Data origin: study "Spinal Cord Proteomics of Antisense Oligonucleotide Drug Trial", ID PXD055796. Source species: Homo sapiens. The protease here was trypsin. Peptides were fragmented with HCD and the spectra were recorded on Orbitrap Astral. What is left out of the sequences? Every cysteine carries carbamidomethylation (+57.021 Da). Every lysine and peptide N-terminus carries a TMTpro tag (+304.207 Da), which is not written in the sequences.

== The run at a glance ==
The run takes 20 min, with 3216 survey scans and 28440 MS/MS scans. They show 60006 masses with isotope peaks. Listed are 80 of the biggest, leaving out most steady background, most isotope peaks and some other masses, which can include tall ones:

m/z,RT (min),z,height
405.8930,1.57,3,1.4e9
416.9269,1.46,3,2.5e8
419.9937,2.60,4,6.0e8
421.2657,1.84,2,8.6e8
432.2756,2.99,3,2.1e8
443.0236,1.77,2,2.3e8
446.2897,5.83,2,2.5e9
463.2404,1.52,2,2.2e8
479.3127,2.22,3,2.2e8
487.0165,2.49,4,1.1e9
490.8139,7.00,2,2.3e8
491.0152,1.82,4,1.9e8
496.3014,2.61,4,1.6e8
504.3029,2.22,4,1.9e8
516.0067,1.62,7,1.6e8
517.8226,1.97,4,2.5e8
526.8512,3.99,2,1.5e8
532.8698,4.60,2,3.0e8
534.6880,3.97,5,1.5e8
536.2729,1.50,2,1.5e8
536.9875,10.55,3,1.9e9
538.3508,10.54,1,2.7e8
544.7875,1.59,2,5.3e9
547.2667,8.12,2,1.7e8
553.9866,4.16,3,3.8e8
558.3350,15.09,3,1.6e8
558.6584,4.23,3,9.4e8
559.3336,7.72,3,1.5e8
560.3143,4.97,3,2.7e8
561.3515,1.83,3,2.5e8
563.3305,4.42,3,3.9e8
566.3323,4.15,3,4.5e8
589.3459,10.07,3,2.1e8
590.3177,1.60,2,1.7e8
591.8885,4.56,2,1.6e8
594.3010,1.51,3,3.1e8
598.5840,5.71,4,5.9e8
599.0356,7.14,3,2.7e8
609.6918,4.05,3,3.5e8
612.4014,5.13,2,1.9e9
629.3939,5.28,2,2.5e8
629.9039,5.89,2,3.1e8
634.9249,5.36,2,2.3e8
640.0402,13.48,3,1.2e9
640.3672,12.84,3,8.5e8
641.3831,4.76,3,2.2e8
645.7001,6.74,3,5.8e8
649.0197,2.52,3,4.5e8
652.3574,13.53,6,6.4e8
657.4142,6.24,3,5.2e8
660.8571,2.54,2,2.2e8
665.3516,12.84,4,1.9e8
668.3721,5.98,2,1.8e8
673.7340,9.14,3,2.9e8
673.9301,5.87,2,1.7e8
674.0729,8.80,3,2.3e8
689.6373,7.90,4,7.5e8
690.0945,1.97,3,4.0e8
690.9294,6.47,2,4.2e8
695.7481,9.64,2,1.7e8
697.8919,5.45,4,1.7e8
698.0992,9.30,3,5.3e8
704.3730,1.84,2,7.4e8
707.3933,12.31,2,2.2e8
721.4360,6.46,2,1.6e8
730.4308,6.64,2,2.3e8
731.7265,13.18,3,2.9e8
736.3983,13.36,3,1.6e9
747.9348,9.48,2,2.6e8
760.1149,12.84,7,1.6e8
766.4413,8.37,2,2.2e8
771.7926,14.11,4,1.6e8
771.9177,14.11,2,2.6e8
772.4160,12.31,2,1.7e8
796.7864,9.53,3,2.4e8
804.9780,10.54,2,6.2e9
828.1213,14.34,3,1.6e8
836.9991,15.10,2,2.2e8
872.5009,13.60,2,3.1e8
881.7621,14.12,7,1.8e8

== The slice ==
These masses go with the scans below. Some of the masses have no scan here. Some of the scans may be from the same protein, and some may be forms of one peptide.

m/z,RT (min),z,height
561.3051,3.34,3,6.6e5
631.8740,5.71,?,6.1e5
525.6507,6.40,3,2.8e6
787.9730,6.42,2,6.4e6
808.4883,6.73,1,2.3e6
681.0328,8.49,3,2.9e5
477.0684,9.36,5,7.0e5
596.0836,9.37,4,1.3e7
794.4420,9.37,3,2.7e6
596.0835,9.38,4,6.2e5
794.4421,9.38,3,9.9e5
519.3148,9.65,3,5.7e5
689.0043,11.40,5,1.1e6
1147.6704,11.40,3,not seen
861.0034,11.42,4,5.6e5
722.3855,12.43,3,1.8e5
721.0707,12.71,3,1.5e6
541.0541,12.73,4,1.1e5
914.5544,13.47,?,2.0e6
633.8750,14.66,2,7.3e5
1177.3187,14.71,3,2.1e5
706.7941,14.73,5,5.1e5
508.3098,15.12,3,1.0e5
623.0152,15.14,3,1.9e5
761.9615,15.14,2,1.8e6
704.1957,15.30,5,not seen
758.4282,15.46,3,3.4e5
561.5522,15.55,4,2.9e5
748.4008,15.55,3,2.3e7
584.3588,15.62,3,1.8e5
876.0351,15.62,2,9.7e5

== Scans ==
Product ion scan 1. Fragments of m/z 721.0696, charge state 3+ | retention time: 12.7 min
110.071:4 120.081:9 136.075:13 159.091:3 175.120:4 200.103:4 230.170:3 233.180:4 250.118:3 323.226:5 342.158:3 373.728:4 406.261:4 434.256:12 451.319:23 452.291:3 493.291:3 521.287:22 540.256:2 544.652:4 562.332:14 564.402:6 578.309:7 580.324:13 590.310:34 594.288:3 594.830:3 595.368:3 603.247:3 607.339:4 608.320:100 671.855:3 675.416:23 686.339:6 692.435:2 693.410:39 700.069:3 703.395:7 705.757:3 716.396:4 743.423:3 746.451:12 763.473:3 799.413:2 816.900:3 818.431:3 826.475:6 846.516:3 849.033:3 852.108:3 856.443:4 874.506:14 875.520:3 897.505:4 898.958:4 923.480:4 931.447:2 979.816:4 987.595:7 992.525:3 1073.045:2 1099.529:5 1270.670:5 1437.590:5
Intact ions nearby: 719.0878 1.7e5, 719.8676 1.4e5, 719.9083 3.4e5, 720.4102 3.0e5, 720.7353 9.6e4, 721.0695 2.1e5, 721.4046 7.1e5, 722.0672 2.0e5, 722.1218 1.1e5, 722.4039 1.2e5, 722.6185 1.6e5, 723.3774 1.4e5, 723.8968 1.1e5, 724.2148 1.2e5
Ion assignments: 451.319 y_1; 564.402 y_2; 826.475 y_4; 897.505 y_5; 562.332 b_2; 675.416 b_3; 746.451 b_4; 874.506 b_5; 987.595 b_6; 1270.670 y_8-NH3; 846.516 a_5; 136.075 imm. Y; 159.091 imm. W
Assignment: WAIAQLNYADM(ox)LK, near certain, 99%

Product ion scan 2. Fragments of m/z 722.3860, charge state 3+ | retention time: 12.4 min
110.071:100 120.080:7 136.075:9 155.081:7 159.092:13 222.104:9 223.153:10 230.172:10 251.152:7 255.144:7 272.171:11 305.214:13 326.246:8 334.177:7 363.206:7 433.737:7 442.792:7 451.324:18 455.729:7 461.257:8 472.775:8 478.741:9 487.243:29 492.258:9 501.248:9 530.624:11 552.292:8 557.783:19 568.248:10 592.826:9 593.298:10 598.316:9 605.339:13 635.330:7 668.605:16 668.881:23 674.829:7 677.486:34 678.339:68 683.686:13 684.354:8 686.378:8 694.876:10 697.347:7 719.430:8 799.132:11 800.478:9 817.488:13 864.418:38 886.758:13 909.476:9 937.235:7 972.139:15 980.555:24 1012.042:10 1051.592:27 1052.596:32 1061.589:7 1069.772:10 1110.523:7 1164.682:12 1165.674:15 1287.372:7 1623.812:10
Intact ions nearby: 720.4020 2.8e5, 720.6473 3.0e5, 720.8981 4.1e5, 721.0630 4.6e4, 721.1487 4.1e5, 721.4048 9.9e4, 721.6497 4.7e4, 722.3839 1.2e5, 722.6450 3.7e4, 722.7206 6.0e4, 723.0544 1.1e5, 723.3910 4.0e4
Ion assignments: 272.171 y_2; 492.258 y_4; 605.339 y_5; 817.488 y_7; 980.555 y_8; 1051.592 y_9; 1164.682 y_10; 678.339 b_5; 864.418 b_6; 501.248 b_7++; 557.783 b_8++; 593.298 b_9++; 674.829 b_10++; 255.144 y_2-NH3; 800.478 y_7-NH3; 155.081 internal GP; 223.153 internal HI-CO; 251.152 internal HI; 326.246 internal VLL; 334.177 internal AYV; 110.071 imm. H; 136.075 imm. Y; 159.092 imm. W; 305.214 intact tag; 1052.596 y_9 iso1
Assignment: SGGGDWHIAYVLLYGPR, near certain, 99%

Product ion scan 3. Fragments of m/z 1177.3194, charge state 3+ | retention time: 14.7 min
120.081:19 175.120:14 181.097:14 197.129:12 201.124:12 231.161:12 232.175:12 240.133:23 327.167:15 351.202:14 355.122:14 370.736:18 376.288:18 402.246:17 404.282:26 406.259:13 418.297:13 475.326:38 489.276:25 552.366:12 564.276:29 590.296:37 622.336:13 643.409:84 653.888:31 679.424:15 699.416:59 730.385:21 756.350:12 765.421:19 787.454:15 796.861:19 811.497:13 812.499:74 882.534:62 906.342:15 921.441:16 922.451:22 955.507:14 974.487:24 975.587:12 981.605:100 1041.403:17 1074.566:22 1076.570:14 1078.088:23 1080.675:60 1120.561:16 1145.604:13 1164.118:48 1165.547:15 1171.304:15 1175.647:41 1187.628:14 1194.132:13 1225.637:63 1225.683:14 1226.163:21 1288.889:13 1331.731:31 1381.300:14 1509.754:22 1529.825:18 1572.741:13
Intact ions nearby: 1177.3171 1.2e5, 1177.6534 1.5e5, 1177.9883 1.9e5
Ion assignments: 175.120 y_1; 402.246 y_3; 489.276 y_4; 699.416 y_6; 812.499 y_7; 1175.647 y_10; 1331.731 y_12; 1529.825 y_14; 765.421 y_14++; 1225.637 y_24++; 404.282 b_1; 475.326 b_2; 643.409 b_4; 811.497 b_6; 882.534 b_7; 981.605 b_8; 1080.675 b_9; 376.288 a_1; 1171.304 parent-H2O+++; 197.129 internal VP; 201.124 internal IS; 240.133 internal APA; 120.081 imm. F
Assignment: VAPAPAAVVPPTGPGM(ox)APVPTGVFTDIPISNIR, very likely, 90%

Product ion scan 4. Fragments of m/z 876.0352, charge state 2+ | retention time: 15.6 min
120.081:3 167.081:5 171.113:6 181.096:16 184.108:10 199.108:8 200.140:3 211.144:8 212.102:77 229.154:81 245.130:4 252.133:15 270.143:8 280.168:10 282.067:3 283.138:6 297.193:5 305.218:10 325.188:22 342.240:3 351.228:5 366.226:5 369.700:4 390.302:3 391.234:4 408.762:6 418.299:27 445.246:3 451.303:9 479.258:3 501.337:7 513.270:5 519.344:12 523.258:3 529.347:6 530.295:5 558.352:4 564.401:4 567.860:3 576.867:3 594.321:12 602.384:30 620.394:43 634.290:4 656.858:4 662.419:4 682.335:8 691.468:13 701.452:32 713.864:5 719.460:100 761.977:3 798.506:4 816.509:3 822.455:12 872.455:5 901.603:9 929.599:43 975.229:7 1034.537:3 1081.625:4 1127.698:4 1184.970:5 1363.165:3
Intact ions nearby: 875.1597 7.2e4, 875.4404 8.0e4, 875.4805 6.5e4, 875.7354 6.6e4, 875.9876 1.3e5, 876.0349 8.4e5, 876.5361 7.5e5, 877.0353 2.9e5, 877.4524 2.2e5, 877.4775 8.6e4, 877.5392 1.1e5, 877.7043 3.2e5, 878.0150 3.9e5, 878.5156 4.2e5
Ion assignments: 229.154 y_2; 342.240 y_3; 418.299 b_1; 519.344 b_2; 620.394 b_3; 719.460 b_4; 816.509 b_5; 929.599 b_6; 1127.698 b_8; 211.144 y_2-H2O; 501.337 b_2-H2O; 602.384 b_3-H2O; 701.452 b_4-H2O; 798.506 b_5-H2O; 390.302 a_1; 691.468 a_4; 901.603 a_6; 171.113 internal PT-CO; 181.096 internal PT-H2O; 184.108 internal PN-CO; 199.108 internal PT; 212.102 internal PN; 252.133 internal PTA-H2O; 270.143 internal PTA; 283.138 internal APN; 325.188 internal PNI; 594.321 internal PTAPNI
Assignment: ITTVPLPTAPNIPI, near certain, 99%

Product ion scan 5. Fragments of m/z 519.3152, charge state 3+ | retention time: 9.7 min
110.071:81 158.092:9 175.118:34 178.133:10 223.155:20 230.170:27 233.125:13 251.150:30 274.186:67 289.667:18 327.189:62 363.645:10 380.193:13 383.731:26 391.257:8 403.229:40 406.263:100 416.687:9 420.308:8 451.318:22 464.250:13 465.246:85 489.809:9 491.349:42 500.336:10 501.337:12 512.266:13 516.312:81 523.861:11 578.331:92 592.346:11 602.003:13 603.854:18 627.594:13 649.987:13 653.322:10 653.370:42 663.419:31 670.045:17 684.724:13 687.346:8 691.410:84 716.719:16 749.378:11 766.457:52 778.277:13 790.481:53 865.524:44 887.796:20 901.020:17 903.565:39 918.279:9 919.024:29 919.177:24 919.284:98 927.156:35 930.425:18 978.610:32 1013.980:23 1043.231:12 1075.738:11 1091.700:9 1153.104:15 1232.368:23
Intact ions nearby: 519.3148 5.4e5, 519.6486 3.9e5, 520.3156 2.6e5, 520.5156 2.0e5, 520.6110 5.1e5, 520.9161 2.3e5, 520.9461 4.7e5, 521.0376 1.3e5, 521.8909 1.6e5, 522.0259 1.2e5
Ion assignments: 175.118 y_1; 274.186 y_2; 403.229 y_3; 516.312 y_4; 653.370 y_5; 327.189 y_5++; 766.457 y_6; 383.731 y_6++; 865.524 y_7; 978.610 y_8; 489.809 y_8++; 1091.700 y_9; 465.246 b_1; 578.331 b_2; 691.410 b_3; 790.481 b_4; 903.565 b_5; 158.092 y_1-NH3; 663.419 a_3; 223.155 internal LH-CO; 251.150 internal LH; 380.193 internal HLE; 110.071 imm. H
Assignment: CLLVLHLEVR, near certain, 99%

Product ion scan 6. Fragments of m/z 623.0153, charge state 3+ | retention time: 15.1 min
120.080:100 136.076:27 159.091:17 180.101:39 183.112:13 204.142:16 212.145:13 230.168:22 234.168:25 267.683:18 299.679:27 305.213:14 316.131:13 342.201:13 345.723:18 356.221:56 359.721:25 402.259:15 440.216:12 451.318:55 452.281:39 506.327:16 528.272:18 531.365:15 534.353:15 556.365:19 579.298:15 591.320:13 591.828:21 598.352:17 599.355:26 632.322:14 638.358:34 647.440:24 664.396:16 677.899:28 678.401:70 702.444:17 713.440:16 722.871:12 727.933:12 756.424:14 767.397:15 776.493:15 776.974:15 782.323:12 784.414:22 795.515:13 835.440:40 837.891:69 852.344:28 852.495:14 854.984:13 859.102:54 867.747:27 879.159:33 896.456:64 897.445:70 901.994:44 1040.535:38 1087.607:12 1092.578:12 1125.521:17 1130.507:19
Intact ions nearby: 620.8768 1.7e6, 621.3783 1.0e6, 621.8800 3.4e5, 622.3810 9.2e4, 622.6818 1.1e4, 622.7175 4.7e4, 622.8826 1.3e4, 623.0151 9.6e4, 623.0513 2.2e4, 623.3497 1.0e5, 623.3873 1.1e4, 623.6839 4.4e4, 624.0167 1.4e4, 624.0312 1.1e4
Ion assignments: 451.318 y_1; 598.352 y_2; 299.679 y_2++; 356.221 y_3++; 452.281 b_1; 638.358 b_2; 767.397 b_3; 896.456 b_4; 534.353 y_2-CH4SO; 647.440 y_3-CH4SO; 120.080 imm. F; 159.091 imm. W; 305.213 intact tag
Assignment: FWEELFLM(ox)K, near certain, 99%

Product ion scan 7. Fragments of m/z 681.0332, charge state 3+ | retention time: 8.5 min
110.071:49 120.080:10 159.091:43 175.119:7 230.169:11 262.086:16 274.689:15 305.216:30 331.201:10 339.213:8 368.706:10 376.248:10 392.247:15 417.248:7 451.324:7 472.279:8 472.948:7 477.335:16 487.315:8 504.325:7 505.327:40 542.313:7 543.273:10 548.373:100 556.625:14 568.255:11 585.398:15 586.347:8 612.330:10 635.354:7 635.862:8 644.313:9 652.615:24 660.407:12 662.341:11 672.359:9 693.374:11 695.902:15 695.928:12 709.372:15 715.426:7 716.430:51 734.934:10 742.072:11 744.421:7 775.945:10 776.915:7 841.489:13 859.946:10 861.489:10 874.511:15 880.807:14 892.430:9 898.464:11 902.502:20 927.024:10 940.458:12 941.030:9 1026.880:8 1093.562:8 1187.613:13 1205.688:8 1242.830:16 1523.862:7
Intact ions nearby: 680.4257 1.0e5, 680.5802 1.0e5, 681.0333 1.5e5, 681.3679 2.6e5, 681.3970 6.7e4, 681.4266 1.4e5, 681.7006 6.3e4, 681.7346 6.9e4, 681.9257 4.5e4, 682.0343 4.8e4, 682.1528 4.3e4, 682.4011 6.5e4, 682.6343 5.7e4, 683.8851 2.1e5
Ion assignments: 451.324 y_1; 548.373 y_2; 274.689 y_2++; 392.247 b_1; 505.327 b_2; 716.430 b_4; 902.502 b_5; 487.315 b_2-H2O; 477.335 a_2; 874.511 a_5; 159.091 imm. W; 305.216 intact tag
Assignment: SLPNWMNM(ox)AQPK, toss-up, 60% or SLPNWM(ox)NMAQPK, long shot, 35%

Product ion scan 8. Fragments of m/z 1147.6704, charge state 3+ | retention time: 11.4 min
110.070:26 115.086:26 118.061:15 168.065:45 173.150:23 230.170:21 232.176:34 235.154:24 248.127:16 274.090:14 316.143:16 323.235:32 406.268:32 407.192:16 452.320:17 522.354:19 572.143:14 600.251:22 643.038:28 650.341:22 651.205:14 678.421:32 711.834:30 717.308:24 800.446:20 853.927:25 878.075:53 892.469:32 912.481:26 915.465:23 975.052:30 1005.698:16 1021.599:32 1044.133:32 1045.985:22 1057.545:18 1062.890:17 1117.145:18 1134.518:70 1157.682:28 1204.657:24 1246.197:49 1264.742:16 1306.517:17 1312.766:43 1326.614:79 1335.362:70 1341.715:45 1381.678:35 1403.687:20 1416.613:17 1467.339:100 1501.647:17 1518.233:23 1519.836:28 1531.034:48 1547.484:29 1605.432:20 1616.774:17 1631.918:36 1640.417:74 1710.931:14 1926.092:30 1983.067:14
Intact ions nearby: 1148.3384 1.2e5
Ion assignments: 800.446 y_4; 406.268 b_1; 1157.682 b_16++; 1264.742 b_18++; 1467.339 b_21++; 1312.766 b_19-NH3++
Assignment: TKPVTGNLRPEEALQALTIYEGK, toss-up, 60%

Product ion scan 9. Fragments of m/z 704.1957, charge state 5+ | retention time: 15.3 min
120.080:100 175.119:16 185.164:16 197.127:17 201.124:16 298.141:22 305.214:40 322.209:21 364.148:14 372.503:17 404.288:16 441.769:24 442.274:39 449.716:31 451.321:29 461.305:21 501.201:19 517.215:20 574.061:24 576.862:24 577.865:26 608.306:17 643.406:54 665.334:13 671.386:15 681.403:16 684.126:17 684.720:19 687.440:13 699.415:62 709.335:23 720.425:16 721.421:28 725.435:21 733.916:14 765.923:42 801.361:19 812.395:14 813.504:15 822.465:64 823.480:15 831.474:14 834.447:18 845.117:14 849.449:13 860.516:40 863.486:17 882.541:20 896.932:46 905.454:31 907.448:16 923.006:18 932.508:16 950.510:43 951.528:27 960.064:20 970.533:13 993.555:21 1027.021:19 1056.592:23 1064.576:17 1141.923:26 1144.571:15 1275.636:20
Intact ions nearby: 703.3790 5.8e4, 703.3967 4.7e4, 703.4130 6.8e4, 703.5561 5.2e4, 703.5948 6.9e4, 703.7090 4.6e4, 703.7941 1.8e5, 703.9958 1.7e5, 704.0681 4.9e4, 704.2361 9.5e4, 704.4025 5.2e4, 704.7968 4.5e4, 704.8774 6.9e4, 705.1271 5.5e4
Ion assignments: 175.119 y_1; 699.415 y_6; 863.486 y_16++; 404.288 b_1; 643.406 b_4; 882.541 b_7; 681.403 y_6-H2O; 120.080 imm. F; 305.214 intact tag
Assignment: VAPAPAAVVPPTGPGMAPVPTGVFTDIPISNIR as its M+3 isotope, toss-up, 60%

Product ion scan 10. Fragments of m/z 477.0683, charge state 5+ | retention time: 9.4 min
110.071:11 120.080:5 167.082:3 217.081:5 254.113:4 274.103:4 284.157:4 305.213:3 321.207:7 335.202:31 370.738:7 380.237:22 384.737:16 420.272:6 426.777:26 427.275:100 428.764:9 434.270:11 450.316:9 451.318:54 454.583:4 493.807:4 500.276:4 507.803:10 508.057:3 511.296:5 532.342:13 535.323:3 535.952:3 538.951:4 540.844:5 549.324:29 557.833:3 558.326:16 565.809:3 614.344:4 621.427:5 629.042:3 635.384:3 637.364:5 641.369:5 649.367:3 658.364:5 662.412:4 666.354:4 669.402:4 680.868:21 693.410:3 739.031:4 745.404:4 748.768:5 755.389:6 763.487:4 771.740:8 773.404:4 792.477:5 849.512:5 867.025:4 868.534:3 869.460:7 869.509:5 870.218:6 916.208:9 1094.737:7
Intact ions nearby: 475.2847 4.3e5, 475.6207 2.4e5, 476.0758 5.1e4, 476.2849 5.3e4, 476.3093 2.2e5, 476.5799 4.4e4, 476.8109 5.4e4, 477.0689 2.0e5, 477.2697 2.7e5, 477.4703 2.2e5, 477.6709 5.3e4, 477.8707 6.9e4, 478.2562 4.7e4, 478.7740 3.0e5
Ion assignments: 451.318 y_1; 621.427 y_3; 511.296 y_7++; 532.342 b_2; 669.402 b_3; 335.202 b_3++; 384.737 b_4++; 434.270 b_5++; 507.803 b_6++; 558.326 b_7++; 680.868 b_9++; 849.512 b_5-H2O; 549.324 b_7-H2O++; 274.103 internal SEG; 110.071 imm. H; 120.080 imm. F; 305.213 intact tag
Assignment: NLHVVFTMNPSSEGLK, near certain, 99%

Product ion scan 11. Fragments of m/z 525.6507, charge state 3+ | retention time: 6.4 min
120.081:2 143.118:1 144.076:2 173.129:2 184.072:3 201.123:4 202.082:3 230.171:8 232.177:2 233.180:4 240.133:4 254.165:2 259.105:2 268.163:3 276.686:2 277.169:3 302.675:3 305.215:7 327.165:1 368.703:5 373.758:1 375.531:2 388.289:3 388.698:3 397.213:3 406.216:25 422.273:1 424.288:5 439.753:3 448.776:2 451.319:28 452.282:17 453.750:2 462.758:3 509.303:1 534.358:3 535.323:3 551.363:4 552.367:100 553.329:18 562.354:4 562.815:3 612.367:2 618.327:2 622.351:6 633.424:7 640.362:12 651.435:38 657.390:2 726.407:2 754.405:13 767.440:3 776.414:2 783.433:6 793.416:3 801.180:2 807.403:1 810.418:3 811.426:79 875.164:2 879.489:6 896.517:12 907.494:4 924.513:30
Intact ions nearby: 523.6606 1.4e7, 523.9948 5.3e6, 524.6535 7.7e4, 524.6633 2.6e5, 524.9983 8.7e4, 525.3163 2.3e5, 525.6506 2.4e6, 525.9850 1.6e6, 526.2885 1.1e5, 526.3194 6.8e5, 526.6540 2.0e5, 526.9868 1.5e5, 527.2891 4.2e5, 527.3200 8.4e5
Ion assignments: 451.319 y_1; 552.367 y_2; 276.686 y_2++; 651.435 y_3; 452.282 b_1; 553.329 b_2; 640.362 b_3; 754.405 b_4; 811.426 b_5; 924.513 b_6; 534.358 y_2-H2O; 633.424 y_3-H2O; 373.758 y_4-H2O++; 535.323 b_2-H2O; 622.351 b_3-H2O; 793.416 b_5-H2O; 424.288 a_1; 612.367 a_3; 726.407 a_4; 783.433 a_5; 896.517 a_6; 173.129 internal VT-CO; 184.072 internal SN-H2O; 201.123 internal VT; 202.082 internal SN; 259.105 internal SNG; 120.081 imm. F; 305.215 intact tag
Assignment: FTSNGLVTK, near certain, 99%

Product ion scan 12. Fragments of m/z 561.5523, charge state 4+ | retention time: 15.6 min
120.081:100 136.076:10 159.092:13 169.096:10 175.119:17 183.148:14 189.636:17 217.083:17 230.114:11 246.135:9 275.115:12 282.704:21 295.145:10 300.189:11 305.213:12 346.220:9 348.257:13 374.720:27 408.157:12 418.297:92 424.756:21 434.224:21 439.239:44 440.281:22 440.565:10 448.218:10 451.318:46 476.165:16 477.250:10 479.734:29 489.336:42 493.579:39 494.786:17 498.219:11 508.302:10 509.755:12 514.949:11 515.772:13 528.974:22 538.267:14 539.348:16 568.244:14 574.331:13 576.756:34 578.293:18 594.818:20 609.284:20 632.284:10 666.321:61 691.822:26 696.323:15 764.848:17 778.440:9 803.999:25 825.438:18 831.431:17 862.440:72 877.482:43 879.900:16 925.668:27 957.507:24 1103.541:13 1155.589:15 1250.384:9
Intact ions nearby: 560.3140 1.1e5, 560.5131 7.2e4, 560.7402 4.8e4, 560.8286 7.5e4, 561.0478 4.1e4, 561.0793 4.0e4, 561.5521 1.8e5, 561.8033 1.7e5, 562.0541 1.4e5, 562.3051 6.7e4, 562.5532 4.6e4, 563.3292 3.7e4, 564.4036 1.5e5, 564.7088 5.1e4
Ion assignments: 175.119 y_1; 538.267 y_4; 666.321 y_6; 862.440 y_8; 418.297 b_1; 489.336 b_2; 877.482 b_5; 1155.589 b_7; 957.507 y_9-H2O; 408.157 internal EFM; 120.081 imm. F; 305.213 intact tag
Assignment: LAMQEFMILPVGAESFR, near certain, 99%

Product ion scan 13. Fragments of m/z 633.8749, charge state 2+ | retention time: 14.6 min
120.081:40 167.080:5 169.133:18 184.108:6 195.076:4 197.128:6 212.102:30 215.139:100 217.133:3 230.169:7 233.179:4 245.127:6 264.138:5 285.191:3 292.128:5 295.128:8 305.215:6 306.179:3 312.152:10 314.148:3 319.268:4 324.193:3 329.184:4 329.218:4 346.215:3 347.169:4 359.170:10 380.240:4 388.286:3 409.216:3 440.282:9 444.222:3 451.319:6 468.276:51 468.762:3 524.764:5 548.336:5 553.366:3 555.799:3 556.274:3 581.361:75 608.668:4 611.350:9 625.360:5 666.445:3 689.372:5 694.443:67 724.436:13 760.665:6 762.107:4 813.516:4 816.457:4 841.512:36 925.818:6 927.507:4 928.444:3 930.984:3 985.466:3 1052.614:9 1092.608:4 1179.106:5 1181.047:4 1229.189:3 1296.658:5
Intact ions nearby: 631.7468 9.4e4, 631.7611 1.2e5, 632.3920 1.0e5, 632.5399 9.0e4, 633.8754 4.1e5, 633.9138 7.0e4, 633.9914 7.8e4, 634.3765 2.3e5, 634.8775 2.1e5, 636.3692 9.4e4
Ion assignments: 215.139 y_2; 329.184 y_3; 468.276 b_1; 581.361 b_2; 694.443 b_3; 841.512 b_4; 1052.614 b_6; 197.128 y_2-H2O; 312.152 y_3-NH3; 556.274 y_5-NH3; 440.282 a_1; 553.366 a_2; 666.445 a_3; 813.516 a_4; 625.360 parent-NH3++; 184.108 internal PN-CO; 212.102 internal PN; 217.133 internal FP-CO; 245.127 internal FP; 359.170 internal FPN; 120.081 imm. F; 305.215 intact tag
Assignment: YLIFPNPV, near certain, 98%

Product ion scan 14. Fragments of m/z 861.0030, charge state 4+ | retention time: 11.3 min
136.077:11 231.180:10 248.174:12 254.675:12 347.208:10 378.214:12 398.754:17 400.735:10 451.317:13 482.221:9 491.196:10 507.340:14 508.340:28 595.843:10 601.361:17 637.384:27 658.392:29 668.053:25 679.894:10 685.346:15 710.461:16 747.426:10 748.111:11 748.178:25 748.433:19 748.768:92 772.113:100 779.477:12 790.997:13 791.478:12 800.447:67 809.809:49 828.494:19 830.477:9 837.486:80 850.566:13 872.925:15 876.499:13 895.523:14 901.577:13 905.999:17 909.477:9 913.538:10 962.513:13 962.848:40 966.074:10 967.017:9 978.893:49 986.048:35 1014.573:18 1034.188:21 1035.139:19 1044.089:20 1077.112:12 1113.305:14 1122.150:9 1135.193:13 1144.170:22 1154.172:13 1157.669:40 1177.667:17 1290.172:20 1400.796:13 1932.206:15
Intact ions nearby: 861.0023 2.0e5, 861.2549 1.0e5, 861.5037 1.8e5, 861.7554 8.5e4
Ion assignments: 451.317 y_1; 508.340 y_2; 254.675 y_2++; 637.384 y_3; 800.447 y_4; 913.538 y_5; 1014.573 y_6; 601.361 b_11+++; 966.074 b_12++; 668.053 b_13+++; 1122.150 b_15++; 748.433 b_15+++; 1157.669 b_16++; 772.113 b_16+++; 809.809 b_17+++; 895.523 y_5-H2O; 747.426 y_11-NH3++; 779.477 b_9-H2O++; 828.494 b_10-NH3++; 136.077 imm. Y
Assignment: TKPVTGNLRPEEALQALTIYEGK, near certain, 99%

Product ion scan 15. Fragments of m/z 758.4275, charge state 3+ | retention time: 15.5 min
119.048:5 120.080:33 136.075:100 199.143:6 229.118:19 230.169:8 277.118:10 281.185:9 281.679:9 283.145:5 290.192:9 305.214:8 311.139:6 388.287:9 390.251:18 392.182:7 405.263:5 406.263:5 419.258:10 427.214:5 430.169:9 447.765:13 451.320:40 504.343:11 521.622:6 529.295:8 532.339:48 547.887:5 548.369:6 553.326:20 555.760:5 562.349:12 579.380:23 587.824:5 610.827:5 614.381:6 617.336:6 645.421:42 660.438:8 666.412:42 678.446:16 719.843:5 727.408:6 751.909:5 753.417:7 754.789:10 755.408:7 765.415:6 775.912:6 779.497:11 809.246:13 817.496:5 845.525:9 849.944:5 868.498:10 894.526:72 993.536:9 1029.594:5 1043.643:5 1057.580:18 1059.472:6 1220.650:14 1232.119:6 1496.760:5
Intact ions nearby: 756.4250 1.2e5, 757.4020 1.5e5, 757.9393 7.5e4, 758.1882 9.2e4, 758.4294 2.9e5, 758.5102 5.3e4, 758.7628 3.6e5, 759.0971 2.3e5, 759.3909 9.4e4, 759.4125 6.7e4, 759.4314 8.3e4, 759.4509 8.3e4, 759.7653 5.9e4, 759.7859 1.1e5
Ion assignments: 451.320 y_1; 579.380 y_2; 290.192 y_2++; 678.446 y_3; 406.263 b_1; 553.326 b_2; 666.412 b_3; 779.497 b_4; 894.526 b_5; 1057.580 b_6; 1220.650 b_7; 1496.760 b_9; 562.349 y_2-NH3; 281.679 y_2-NH3++; 660.438 y_3-H2O; 1029.594 a_6; 199.143 internal VV; 229.118 internal ID; 277.118 internal FE; 283.145 internal YF-CO; 311.139 internal YF; 392.182 internal IDY; 120.080 imm. F; 136.075 imm. Y; 305.214 intact tag
Assignment: TFIIDYYFEVVQK, near certain, 99%

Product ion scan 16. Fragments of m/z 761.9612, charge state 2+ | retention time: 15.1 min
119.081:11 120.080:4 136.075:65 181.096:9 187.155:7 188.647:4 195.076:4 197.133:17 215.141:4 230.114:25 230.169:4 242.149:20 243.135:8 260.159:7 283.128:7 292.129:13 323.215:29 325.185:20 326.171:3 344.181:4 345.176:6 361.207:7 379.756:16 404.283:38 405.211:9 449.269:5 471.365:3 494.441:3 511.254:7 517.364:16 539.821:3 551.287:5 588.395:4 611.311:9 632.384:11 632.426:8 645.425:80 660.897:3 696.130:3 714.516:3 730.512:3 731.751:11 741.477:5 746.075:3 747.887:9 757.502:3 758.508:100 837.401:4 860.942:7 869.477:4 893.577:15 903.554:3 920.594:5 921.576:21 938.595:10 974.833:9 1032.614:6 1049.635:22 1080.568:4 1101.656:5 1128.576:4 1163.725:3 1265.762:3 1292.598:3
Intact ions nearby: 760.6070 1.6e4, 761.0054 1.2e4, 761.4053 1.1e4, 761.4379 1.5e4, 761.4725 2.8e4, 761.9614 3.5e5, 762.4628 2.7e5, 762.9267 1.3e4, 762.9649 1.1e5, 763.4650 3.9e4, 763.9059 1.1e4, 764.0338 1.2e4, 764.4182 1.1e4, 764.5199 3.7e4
Ion assignments: 260.159 y_2; 361.207 y_3; 404.283 b_1; 517.364 b_2; 645.425 b_3; 758.508 b_4; 921.576 b_5; 1049.635 b_6; 242.149 y_2-H2O; 243.135 y_2-NH3; 344.181 y_3-NH3; 741.477 b_4-NH3; 903.554 b_5-H2O; 1032.614 b_6-NH3; 730.512 a_4; 893.577 a_5; 230.114 internal TQ; 292.129 internal YQ; 405.211 internal QLY; 136.075 imm. Y
Assignment: VLQLYQITQI, near certain, 99%

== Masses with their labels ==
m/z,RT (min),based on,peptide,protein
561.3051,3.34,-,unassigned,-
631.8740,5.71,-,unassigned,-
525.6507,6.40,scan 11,FTSNGLVTK,DYNC1H1
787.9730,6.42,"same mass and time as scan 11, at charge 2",FTSNGLVTK,DYNC1H1
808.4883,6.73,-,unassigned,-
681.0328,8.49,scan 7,SLPNWMNM(ox)AQPK (site uncertain),EXOC4
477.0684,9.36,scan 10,NLHVVFTMNPSSEGLK,DYNC1H1
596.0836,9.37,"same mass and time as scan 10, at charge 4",NLHVVFTMNPSSEGLK,DYNC1H1
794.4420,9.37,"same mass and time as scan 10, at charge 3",NLHVVFTMNPSSEGLK,DYNC1H1
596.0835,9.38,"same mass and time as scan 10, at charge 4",NLHVVFTMNPSSEGLK,DYNC1H1
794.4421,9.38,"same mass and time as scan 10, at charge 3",NLHVVFTMNPSSEGLK,DYNC1H1
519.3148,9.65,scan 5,CLLVLHLEVR,EXOC4
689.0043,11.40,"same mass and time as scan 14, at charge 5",TKPVTGNLRPEEALQALTIYEGK,DYNC1H1
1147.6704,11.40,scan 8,TKPVTGNLRPEEALQALTIYEGK (uncertain),"DYNC1H1, if the peptide is right"
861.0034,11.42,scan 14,TKPVTGNLRPEEALQALTIYEGK,DYNC1H1
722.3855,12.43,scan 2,SGGGDWHIAYVLLYGPR,USP14
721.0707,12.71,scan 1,WAIAQLNYADM(ox)LK,DYNC1H1
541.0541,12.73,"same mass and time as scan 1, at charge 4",WAIAQLNYADM(ox)LK,DYNC1H1
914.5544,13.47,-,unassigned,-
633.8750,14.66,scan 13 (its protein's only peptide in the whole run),YLIFPNPV,LAMB2 (rests on one peptide)
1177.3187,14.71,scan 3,VAPAPAAVVPPTGPGM(ox)APVPTGVFTDIPISNIR,DLAT
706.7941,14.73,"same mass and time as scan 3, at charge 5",VAPAPAAVVPPTGPGM(ox)APVPTGVFTDIPISNIR,DLAT
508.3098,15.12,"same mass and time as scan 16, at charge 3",VLQLYQITQI,DYNC1H1
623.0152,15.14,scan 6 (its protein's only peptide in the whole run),FWEELFLM(ox)K,ARMH3 (rests on one peptide)
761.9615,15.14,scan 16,VLQLYQITQI,DYNC1H1
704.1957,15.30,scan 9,VAPAPAAVVPPTGPGMAPVPTGVFTDIPISNIR as its M+3 isotope (uncertain),"DLAT, if the peptide is right"
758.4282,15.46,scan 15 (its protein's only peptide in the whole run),TFIIDYYFEVVQK,CPNE3 (rests on one peptide)
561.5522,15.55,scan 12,LAMQEFMILPVGAESFR,ENO2
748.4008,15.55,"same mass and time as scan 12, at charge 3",LAMQEFMILPVGAESFR,ENO2
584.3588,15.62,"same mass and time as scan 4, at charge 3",ITTVPLPTAPNIPI,DYNC1H1
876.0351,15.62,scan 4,ITTVPLPTAPNIPI,DYNC1H1

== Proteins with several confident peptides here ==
- Scans 1, 4, 10, 11, 14 and 16: 6 peptides of Cytoplasmic dynein 1 heavy chain 1 (DYNC1H1, Q14204). These scans cover residues 1264-1286, 2207-2216, 2427-2435, 2521-2534, 3061-3076 and 3395-3407 of its 4646 residues. Scan 8 may belong here too.
- Scans 5 and 7: 2 peptides of Exocyst complex component 4 (EXOC4, Q96A65). These scans cover residues 651-662 and 774-783 of its 974 residues.